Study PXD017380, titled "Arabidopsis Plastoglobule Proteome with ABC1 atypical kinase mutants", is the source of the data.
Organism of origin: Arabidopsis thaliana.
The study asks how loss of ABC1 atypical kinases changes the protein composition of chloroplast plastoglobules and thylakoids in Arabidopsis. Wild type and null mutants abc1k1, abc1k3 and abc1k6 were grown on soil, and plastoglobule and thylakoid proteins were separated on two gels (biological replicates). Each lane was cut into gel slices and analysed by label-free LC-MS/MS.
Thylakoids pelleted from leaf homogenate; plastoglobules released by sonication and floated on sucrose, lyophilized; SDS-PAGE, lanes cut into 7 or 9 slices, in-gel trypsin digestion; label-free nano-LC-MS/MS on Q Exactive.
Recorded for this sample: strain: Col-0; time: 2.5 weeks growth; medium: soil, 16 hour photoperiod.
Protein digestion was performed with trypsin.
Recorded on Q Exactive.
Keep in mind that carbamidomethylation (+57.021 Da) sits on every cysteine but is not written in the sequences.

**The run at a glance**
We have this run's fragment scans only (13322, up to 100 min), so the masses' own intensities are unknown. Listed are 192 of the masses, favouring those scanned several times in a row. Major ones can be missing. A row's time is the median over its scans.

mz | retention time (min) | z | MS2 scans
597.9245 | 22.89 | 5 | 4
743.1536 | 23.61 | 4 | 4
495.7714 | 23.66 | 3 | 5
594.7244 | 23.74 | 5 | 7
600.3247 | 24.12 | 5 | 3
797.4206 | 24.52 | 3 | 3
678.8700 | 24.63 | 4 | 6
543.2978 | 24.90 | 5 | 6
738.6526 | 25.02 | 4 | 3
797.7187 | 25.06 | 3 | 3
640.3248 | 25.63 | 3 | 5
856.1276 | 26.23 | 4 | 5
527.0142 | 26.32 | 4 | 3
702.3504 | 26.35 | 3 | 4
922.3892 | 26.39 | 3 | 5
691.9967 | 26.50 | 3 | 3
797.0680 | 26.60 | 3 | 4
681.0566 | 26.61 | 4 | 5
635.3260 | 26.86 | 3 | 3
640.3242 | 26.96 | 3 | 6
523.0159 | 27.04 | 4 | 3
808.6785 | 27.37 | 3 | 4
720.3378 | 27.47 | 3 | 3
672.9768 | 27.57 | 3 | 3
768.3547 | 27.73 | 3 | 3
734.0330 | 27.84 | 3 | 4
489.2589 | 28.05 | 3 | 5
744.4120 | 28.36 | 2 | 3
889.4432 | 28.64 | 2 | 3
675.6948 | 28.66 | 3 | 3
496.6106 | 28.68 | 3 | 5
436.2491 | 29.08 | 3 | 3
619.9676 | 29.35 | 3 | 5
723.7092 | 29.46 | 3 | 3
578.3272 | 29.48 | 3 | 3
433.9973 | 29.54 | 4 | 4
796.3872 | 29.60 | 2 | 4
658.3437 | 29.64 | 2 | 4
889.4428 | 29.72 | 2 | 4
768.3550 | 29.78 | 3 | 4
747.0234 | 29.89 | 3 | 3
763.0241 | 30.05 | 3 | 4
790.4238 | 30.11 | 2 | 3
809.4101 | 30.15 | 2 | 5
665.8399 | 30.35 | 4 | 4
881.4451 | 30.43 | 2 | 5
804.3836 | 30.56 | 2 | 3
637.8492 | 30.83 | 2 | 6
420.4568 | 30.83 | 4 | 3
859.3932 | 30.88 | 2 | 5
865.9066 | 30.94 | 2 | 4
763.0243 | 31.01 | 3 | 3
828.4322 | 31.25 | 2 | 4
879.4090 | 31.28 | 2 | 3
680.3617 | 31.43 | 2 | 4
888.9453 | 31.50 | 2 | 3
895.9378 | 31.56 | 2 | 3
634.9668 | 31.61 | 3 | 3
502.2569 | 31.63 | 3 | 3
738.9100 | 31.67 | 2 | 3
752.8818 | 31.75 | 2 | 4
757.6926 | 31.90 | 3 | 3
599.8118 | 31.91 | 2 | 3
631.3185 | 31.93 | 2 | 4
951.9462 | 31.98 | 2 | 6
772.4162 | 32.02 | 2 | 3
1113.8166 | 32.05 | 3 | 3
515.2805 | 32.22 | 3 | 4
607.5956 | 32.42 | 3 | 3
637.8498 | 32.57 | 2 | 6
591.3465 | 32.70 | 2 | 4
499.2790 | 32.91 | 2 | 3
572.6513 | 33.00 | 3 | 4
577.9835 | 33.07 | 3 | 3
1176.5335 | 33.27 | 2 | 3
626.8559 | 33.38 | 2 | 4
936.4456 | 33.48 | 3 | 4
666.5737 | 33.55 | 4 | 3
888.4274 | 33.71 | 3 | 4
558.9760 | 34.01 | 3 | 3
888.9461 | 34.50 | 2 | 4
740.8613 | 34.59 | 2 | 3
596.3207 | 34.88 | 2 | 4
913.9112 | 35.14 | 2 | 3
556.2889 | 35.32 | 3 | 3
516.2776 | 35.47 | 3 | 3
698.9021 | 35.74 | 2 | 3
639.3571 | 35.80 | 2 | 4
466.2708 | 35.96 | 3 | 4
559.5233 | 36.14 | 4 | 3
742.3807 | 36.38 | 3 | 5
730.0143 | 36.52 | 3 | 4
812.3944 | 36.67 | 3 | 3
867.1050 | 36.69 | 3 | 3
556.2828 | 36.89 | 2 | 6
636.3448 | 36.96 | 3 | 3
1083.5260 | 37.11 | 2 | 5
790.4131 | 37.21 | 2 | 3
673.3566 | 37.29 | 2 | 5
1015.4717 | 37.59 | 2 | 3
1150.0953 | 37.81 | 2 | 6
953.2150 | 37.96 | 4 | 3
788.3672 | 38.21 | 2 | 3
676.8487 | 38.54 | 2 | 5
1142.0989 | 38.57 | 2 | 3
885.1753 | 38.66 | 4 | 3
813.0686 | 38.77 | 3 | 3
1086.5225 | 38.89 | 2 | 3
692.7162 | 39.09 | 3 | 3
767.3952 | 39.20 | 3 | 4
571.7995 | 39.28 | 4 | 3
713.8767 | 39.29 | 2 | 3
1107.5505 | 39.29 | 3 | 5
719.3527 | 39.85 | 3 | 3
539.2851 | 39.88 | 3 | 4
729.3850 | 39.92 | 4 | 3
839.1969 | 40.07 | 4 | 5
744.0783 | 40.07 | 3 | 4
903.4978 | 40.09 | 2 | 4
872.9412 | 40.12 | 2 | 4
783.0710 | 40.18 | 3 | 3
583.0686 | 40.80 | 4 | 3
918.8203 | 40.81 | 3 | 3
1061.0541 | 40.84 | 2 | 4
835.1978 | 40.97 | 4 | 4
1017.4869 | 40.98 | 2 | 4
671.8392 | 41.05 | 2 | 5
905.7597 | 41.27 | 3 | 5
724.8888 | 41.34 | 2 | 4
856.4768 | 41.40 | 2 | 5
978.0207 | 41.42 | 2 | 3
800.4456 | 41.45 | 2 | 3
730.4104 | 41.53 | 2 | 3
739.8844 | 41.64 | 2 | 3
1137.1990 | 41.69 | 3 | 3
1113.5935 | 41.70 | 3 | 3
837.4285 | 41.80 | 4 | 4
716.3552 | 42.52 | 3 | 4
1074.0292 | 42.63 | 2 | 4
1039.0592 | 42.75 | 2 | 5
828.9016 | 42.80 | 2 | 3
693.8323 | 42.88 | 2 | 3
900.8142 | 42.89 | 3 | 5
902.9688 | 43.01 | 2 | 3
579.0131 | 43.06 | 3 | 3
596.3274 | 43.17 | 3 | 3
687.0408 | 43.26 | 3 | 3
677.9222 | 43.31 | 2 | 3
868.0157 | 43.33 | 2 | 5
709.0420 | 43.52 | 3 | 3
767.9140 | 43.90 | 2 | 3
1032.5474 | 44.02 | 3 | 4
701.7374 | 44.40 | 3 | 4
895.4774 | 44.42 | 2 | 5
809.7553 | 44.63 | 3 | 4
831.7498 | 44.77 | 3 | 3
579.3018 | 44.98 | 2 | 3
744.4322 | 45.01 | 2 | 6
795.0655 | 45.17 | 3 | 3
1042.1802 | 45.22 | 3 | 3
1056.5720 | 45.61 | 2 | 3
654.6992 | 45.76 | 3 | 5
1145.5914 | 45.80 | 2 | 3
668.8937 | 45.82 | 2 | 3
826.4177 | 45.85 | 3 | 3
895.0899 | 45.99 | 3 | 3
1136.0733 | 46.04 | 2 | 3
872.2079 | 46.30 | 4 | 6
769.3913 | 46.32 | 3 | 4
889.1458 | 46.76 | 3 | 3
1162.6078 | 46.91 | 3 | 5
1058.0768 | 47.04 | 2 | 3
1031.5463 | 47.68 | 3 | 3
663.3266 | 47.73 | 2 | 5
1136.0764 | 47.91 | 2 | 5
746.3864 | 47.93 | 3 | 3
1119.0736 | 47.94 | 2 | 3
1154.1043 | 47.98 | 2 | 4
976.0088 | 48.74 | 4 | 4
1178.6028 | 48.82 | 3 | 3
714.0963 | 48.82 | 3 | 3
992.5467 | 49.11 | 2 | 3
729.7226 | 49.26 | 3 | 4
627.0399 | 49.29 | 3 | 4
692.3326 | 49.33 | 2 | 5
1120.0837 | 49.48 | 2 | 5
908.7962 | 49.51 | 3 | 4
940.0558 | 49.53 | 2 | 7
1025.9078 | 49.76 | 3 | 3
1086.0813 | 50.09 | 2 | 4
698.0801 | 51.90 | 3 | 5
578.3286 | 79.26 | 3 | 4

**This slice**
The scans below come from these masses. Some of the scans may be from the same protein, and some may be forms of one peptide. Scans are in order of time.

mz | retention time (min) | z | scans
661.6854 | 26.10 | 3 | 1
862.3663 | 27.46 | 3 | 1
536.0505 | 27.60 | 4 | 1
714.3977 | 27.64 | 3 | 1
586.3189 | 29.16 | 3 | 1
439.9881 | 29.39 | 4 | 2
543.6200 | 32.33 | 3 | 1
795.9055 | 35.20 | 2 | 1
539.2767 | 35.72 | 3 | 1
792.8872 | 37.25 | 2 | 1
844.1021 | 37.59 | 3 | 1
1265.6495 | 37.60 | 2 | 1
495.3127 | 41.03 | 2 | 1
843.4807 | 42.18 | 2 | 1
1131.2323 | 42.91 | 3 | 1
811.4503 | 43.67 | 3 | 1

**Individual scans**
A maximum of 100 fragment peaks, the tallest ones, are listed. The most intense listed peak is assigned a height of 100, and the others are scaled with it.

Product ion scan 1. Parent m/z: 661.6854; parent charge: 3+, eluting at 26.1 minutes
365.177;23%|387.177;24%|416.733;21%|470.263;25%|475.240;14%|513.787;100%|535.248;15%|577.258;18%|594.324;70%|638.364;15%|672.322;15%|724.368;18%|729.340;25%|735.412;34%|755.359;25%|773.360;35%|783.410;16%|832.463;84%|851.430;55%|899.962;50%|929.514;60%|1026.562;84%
Interpreted peaks: 470.263 (y4), 638.364 (y6 +PA), 735.412 (y7 +P), 832.463 (y8 +P), 416.733 (y8 2+), 929.514 (y9 +P), 1026.562 (y10 +P), 513.787 (y10 2+), 851.430 (y16 2+), 899.962 (y17 2+ +P)
Interpretation: ALPPPENHTPPPPPAPEPK [strong]
Source protein: Probable clathrin assembly protein At4g32285 (At4g32285, Q8S9J8)

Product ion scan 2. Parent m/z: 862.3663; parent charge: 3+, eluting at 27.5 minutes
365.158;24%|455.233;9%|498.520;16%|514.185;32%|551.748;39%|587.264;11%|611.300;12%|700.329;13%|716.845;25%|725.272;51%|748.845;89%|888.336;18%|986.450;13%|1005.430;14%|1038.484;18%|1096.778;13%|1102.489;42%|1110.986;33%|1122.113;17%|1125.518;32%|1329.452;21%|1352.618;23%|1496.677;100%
Interpreted peaks: 1005.430 (y9), 1102.489 (y10 +P), 551.748 (y10 2+), 587.264 (y11 2+ +A), 1496.677 (y14 +PPE), 748.845 (y14 2+), 1110.986 (y21 2+), 1038.484 (y10-CH4SO), 716.845 (y14-CH4SO 2+)
Interpretation: NSYPNPADDDPPEAPEDSM(+15.99)HGVSK [weak]
Source protein: UDP-N-acetylmuramoyl-L-alanyl-D-glutamate--2,6-diaminopimelate ligase MurE homolog, chloroplastic (MURE, F4I3P9), if the peptide is right

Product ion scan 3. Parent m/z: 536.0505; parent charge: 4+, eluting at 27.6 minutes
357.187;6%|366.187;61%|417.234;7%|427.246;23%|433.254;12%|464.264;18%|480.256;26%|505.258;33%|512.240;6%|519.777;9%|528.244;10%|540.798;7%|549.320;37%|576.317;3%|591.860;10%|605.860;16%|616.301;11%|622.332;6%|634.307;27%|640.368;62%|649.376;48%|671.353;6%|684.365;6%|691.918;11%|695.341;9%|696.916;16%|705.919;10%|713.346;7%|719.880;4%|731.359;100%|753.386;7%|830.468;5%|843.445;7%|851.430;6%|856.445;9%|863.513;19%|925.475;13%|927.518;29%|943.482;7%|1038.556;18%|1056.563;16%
Interpreted peaks: 505.258 (y5), 634.307 (y6 +E), 731.359 (y7 +P), 366.187 (y7 2+), 843.445 (y16 2+), 863.513 (b8), 549.320 (b10 2+ +PH), 605.860 (b11 2+ +L), 649.376 (b12 2+ +S), 433.254 (b12 3+), 705.919 (b13 2+ +I), 616.301 (y6-H2O), 713.346 (y7-H2O), 540.798 (b10-NH3 2+), 640.368 (b12-H2O 2+), 696.916 (b13-H2O 2+)
Interpretation: KILTAAQHPHLSIPETEAGK [strong]
Source protein: Mitochondrial Rho GTPase 1 (MIRO1, Q8RXF8)

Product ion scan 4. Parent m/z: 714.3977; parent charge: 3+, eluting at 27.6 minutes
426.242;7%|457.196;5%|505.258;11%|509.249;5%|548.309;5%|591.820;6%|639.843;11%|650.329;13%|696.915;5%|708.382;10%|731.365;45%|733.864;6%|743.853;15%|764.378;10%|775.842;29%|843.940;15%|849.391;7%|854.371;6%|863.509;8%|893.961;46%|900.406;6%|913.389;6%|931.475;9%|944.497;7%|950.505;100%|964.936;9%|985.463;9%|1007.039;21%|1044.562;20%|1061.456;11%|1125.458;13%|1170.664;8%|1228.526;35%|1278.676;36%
Same neutral mass as scan 3, at another charge and at about the same time. The peaks in common include scan 3's b8, y5 and y7.
Interpreted peaks: 505.258 (y5), 731.365 (y7 +PE), 931.475 (y9 +SI), 1044.562 (y10 +L), 1278.676 (y12 +PH), 639.843 (y12 2+), 893.961 (y17 2+), 950.505 (y18 2+ +L), 1007.039 (y19 2+ +I), 863.509 (b8), 696.915 (b13-H2O 2+), 708.382 (prec-H2O 3+), 457.196 (int. PETE)
Interpretation: KILTAAQHPHLSIPETEAGK [strong]
Source protein: Mitochondrial Rho GTPase 1 (MIRO1, Q8RXF8)

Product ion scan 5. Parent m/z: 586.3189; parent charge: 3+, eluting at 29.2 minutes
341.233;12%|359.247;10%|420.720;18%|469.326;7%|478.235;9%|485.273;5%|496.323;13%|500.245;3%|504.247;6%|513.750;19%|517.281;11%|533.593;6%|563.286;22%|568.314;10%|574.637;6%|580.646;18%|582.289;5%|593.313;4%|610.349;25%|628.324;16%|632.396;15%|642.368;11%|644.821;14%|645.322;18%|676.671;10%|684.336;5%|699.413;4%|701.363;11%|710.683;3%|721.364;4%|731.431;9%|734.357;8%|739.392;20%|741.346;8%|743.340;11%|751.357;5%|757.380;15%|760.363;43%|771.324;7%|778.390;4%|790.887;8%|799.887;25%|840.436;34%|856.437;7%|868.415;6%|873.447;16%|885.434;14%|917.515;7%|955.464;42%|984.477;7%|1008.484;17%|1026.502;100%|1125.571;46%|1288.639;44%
Interpreted peaks: 610.349 (y5), 739.392 (y6 +E), 840.436 (y7 +T), 420.720 (y7 2+), 955.464 (y8 +D), 478.235 (y8 2+), 1026.502 (y9 +A), 513.750 (y9 2+), 1125.571 (y10 +V), 563.286 (y10 2+), 1288.639 (y11 +Y), 644.821 (y11 2+), 701.363 (y12 2+ +L), 917.515 (b8), 341.233 (y3-H2O), 593.313 (y5-NH3), 1008.484 (y9-H2O), 580.646 (prec-NH3 3+), 645.322 (y11 2+ M+1)
Interpretation: KNLLYVADTENHALR [very strong]
Source protein: Protein SUPPRESSOR OF QUENCHING 1, chloroplastic (SOQ1, Q8VZ10)

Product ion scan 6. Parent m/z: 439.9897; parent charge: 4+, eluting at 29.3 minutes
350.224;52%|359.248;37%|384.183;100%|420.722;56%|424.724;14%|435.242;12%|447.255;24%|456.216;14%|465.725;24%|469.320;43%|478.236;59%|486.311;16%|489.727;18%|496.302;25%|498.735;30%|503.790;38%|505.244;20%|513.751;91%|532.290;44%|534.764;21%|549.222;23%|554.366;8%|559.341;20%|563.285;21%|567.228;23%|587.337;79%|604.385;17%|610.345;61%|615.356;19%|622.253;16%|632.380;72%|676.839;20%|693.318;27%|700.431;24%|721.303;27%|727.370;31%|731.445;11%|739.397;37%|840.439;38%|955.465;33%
The same neutral mass as scan 5, in a different charge state and at about the same time. Shared peaks include that scan's y5, y6, y7, y7 2+, y8, y8 2+, y9 2+ and y10 2+.
Interpreted peaks: 496.302 (y4), 610.345 (y5 +N), 739.397 (y6 +E), 840.439 (y7 +T), 420.722 (y7 2+), 955.465 (y8 +D), 478.236 (y8 2+), 513.751 (y9 2+ +A), 563.285 (y10 2+ +V), 469.320 (b4), 632.380 (b5 +Y), 731.445 (b6 +V), 505.244 (y9-NH3 2+), 615.356 (b5-NH3), 604.385 (a5)
Interpretation: KNLLYVADTENHALR [very strong]
Source protein: Protein SUPPRESSOR OF QUENCHING 1, chloroplastic (SOQ1, Q8VZ10)

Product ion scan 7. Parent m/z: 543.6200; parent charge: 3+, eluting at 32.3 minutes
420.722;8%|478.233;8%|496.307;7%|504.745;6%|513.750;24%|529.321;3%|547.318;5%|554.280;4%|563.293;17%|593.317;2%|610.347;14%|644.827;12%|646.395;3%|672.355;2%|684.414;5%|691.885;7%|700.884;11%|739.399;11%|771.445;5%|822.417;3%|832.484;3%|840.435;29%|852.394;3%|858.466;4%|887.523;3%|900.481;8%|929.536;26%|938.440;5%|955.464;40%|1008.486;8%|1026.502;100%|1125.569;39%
Relative to scan 6, this peptide measures about 128.09 Da lighter. Recurring here: scan 6's y5, y6, y7, y7 2+, y8, y8 2+, y9 2+ and y10 2+.
Interpreted peaks: 496.307 (y4), 610.347 (y5 +N), 739.399 (y6 +E), 840.435 (y7 +T), 420.722 (y7 2+), 955.464 (y8 +D), 478.233 (y8 2+), 1026.502 (y9 +A), 513.750 (y9 2+), 1125.569 (y10 +V), 563.293 (y10 2+), 644.827 (y11 2+ +Y), 593.317 (y5-NH3), 822.417 (y7-H2O), 938.440 (y8-NH3), 1008.486 (y9-H2O), 504.745 (y9-H2O 2+), 554.280 (y10-H2O 2+)
Interpretation: NLLYVADTENHALR [very strong]
Source protein: Protein SUPPRESSOR OF QUENCHING 1, chloroplastic (SOQ1, Q8VZ10)

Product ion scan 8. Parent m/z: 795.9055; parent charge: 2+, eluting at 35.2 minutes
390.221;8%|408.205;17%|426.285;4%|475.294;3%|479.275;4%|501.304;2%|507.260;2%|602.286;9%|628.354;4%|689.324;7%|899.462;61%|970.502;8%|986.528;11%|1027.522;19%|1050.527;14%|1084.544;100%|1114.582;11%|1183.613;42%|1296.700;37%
Interpreted peaks: 602.286 (y5), 689.324 (y6 +S), 899.462 (y8 +PL), 970.502 (y9 +A), 1027.522 (y10 +G), 1084.544 (y11 +G), 1183.613 (y12 +V), 1296.700 (y13 +L), 507.260 (b4), 479.275 (a4)
Interpretation: FM(+15.99)LVGGAPLSPDSQR [very strong]
Source protein: Long chain acyl-CoA synthetase 8 (LACS8, Q9SJD4)

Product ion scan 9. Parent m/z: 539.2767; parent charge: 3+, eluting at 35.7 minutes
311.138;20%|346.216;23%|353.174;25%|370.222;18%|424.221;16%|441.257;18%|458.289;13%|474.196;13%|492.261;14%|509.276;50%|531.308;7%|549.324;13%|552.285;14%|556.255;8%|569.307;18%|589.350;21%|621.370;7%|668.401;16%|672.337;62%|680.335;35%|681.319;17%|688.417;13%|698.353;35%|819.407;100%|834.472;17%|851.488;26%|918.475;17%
Interpreted peaks: 509.276 (y4), 672.337 (y5 +Y), 819.407 (y6 +F), 918.475 (y7 +V), 569.307 (b5), 698.353 (b6 +E), 424.221 (b4-NH3), 552.285 (b5-NH3), 680.335 (b6-H2O), 681.319 (b6-NH3), 311.138 (int. FY)
Interpretation: QLQAQEVFYYAQK [strong]
Source protein: Mitochondrial Rho GTPase 1 (MIRO1, Q8RXF8)

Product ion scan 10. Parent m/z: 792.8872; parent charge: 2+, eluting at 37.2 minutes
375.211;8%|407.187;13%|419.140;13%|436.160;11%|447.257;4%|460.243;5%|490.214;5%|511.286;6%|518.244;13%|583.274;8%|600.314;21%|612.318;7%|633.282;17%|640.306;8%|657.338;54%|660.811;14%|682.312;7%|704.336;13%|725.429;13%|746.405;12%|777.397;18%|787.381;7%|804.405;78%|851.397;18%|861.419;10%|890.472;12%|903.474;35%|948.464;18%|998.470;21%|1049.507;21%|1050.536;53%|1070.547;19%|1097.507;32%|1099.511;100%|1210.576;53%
Interpreted peaks: 600.314 (y6), 657.338 (y7 +G), 804.405 (y8 +F), 903.474 (y9 +V), 1050.536 (y10 +F), 1210.576 (y11 +C), 682.312 (b5), 640.306 (y7-NH3), 787.381 (y8-NH3)
Interpretation: VFQCFVFGPNNAGK [strong]
Source protein: Mitochondrial Rho GTPase 1 (MIRO1, Q8RXF8)

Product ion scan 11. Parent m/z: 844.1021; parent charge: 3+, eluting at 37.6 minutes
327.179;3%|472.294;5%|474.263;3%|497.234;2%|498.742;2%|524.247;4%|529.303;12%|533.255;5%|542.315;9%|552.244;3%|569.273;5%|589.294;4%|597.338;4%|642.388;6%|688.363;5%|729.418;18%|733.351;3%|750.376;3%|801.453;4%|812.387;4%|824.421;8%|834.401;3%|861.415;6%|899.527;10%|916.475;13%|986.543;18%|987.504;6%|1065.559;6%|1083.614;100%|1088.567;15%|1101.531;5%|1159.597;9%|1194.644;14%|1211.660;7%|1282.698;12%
Interpreted peaks: 529.303 (y5), 642.388 (y6 +L), 729.418 (y7 +S), 899.527 (y9 +GI), 986.543 (y10 +S), 1083.614 (y11 +P), 542.315 (y11 2+), 1211.660 (y12 +Q), 1282.698 (y13 +A), 812.387 (b8), 1101.531 (b11 +TTS), 1194.644 (y12-NH3), 597.338 (y12-H2O 2+), 569.273 (b6-H2O)
Interpretation: NLNGSTPQTTSFAQPSGISLGPDLK [strong]
Source protein: Protein SUPPRESSOR OF QUENCHING 1, chloroplastic (SOQ1, Q8VZ10)

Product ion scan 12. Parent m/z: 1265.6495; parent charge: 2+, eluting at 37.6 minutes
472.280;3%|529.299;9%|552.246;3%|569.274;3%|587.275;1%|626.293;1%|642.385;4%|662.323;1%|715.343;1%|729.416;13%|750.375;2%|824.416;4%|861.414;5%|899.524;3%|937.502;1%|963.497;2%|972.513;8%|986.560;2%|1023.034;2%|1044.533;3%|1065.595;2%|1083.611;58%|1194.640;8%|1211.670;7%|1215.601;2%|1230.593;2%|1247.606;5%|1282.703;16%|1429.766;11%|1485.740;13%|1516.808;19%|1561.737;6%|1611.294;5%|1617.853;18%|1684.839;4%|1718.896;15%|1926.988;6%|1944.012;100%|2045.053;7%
The same neutral mass as scan 11, in a different charge state and at about the same time. Recurring here: that scan's y5, y6, y7, y9, y10, y11, y12 and y13.
Interpreted peaks: 472.280 (y4), 529.299 (y5 +G), 642.385 (y6 +L), 729.416 (y7 +S), 899.524 (y9 +GI), 986.560 (y10 +S), 1083.611 (y11 +P), 1211.670 (y12 +Q), 1282.703 (y13 +A), 1429.766 (y14 +F), 1516.808 (y15 +S), 1617.853 (y16 +T), 1718.896 (y17 +T), 1944.012 (y19 +PQ), 972.513 (y19 2+), 2045.053 (y20 +T), 1023.034 (y20 2+), 587.275 (b6), 1065.595 (y11-H2O), 1194.640 (y12-NH3), 1926.988 (y19-NH3), 963.497 (y19-H2O 2+), 569.274 (b6-H2O), 1230.593 (b12-H2O)
Interpretation: NLNGSTPQTTSFAQPSGISLGPDLK [very strong]
Source protein: Protein SUPPRESSOR OF QUENCHING 1, chloroplastic (SOQ1, Q8VZ10)

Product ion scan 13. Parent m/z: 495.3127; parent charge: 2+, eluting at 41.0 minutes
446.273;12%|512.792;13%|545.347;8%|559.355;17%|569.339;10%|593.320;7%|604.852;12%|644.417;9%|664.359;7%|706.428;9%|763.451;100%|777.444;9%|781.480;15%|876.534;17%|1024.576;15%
Interpreted peaks: 446.273 (y4), 559.355 (y5 +L), 706.428 (y6 +F), 763.451 (y7 +G), 876.534 (y8 +L)
Interpretation: LLGFLALSR [very strong]
Source protein: Preprotein translocase subunit SCY1, chloroplastic (SCY1, Q38885)
Another precursor seems to contribute: FEALGWHVIWVK/3 at m/z 495.61, with 545.347 (y4), 644.417 (y5), 781.480 (y6), 1024.576 (y8)

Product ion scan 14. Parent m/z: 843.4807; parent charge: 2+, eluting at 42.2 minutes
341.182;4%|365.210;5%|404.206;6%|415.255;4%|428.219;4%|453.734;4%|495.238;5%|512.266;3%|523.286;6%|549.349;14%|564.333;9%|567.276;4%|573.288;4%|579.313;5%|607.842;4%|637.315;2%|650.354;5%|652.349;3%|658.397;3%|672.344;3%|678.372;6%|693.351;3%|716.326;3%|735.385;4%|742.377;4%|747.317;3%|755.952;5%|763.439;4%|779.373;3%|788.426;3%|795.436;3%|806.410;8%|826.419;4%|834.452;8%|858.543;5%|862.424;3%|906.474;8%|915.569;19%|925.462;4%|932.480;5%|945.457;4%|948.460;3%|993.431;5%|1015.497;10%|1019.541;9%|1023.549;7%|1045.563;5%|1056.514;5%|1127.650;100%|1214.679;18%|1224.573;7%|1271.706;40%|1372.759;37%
Interpreted peaks: 549.349 (y5), 858.543 (y8 +PLV), 915.569 (y9 +G), 1127.650 (y11 +PD), 564.333 (y11 2+), 1214.679 (y12 +S), 607.842 (y12 2+), 1271.706 (y13 +G), 1372.759 (y14 +T), 415.255 (b4), 925.462 (b10), 678.372 (y14-NH3 2+), 579.313 (int. PDGPLV)
Interpretation: VTLTGSPDGPLVALAFK [very strong]
Source protein: Elongation factor G-1, mitochondrial (MEFG1, Q9C641) (or a close relative)

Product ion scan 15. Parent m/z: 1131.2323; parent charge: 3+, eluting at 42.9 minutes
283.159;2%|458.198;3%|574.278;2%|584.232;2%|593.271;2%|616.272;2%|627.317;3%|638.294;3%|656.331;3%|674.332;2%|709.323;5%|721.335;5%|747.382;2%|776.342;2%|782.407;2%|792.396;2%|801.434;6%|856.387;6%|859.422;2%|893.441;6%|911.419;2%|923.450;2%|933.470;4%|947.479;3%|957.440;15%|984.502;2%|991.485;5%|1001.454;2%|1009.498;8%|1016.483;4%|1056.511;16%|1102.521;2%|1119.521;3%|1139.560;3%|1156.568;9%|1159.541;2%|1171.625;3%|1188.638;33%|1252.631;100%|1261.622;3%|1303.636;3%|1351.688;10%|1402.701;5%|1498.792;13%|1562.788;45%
Interpreted peaks: 709.323 (y6), 856.387 (y7 +F), 957.440 (y8 +T), 1056.511 (y9 +V), 1252.631 (y11 +PV), 1351.688 (y12 +V), 1562.788 (y14 +PN), 656.331 (b6), 1009.498 (b10), 1156.568 (b11 +F), 1303.636 (b12 +F), 1402.701 (b13 +V), 792.396 (y7-CH4SO), 893.441 (y8-CH4SO), 1498.792 (y14-CH4SO), 991.485 (b10-H2O)
Interpretation: VVNIDDPNAAFFVQQGNPNVPVVTFAM(+15.99)ENTK [strong]
Source protein: UDP-N-acetylmuramoyl-L-alanyl-D-glutamate--2,6-diaminopimelate ligase MurE homolog, chloroplastic (MURE, F4I3P9)

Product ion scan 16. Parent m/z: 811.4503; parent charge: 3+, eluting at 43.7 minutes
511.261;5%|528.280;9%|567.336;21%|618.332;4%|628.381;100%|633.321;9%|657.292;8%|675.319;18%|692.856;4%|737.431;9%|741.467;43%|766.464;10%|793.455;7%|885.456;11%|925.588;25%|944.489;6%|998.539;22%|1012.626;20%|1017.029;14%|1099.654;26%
Interpreted peaks: 628.381 (y6), 741.467 (y7 +L), 925.588 (y9 +LA), 1012.626 (y10 +S), 1099.654 (y11 +S), 528.280 (b6), 675.319 (b7 +M(+15.99)), 885.456 (b9 +PI), 998.539 (b10 +I)
Interpretation: VNSAGVM(+15.99)PIIFSTSSLALPATLAR [strong]
Source protein: Preprotein translocase subunit SCY1, chloroplastic (SCY1, Q38885)

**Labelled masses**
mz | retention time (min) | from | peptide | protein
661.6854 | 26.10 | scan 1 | ALPPPENHTPPPPPAPEPK | At4g32285
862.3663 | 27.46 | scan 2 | NSYPNPADDDPPEAPEDSM(+15.99)HGVSK (uncertain) | MURE, if the peptide is right
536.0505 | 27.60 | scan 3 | KILTAAQHPHLSIPETEAGK | MIRO1
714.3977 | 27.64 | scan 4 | KILTAAQHPHLSIPETEAGK | MIRO1
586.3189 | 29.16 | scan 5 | KNLLYVADTENHALR | SOQ1
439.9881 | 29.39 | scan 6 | KNLLYVADTENHALR | SOQ1
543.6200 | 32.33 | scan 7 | NLLYVADTENHALR | SOQ1
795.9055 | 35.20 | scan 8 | FM(+15.99)LVGGAPLSPDSQR | LACS8
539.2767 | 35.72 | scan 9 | QLQAQEVFYYAQK | MIRO1
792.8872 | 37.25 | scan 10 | VFQCFVFGPNNAGK | MIRO1
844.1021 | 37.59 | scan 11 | NLNGSTPQTTSFAQPSGISLGPDLK | SOQ1
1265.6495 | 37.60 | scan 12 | NLNGSTPQTTSFAQPSGISLGPDLK | SOQ1
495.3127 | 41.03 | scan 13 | LLGFLALSR | SCY1
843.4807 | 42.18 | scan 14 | VTLTGSPDGPLVALAFK | MEFG1 (or a close relative)
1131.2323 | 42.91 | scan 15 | VVNIDDPNAAFFVQQGNPNVPVVTFAM(+15.99)ENTK | MURE
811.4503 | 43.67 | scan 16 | VNSAGVM(+15.99)PIIFSTSSLALPATLAR | SCY1

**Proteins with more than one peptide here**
- Scans 3, 4, 9 and 10: 3 peptides of Mitochondrial Rho GTPase 1 (MIRO1, Q8RXF8). These scans cover residues 166-178, 429-442 and 588-607 of its 648 residues.
- Scans 5, 6, 7, 11 and 12: 3 peptides of Protein SUPPRESSOR OF QUENCHING 1, chloroplastic (SOQ1, Q8VZ10). These scans cover residues 634-648 and 727-751 of its 1055 residues.
- Scans 13 and 16: 2 peptides of Preprotein translocase subunit SCY1, chloroplastic (SCY1, Q38885). These scans cover residues 145-153 and 380-403 of its 551 residues.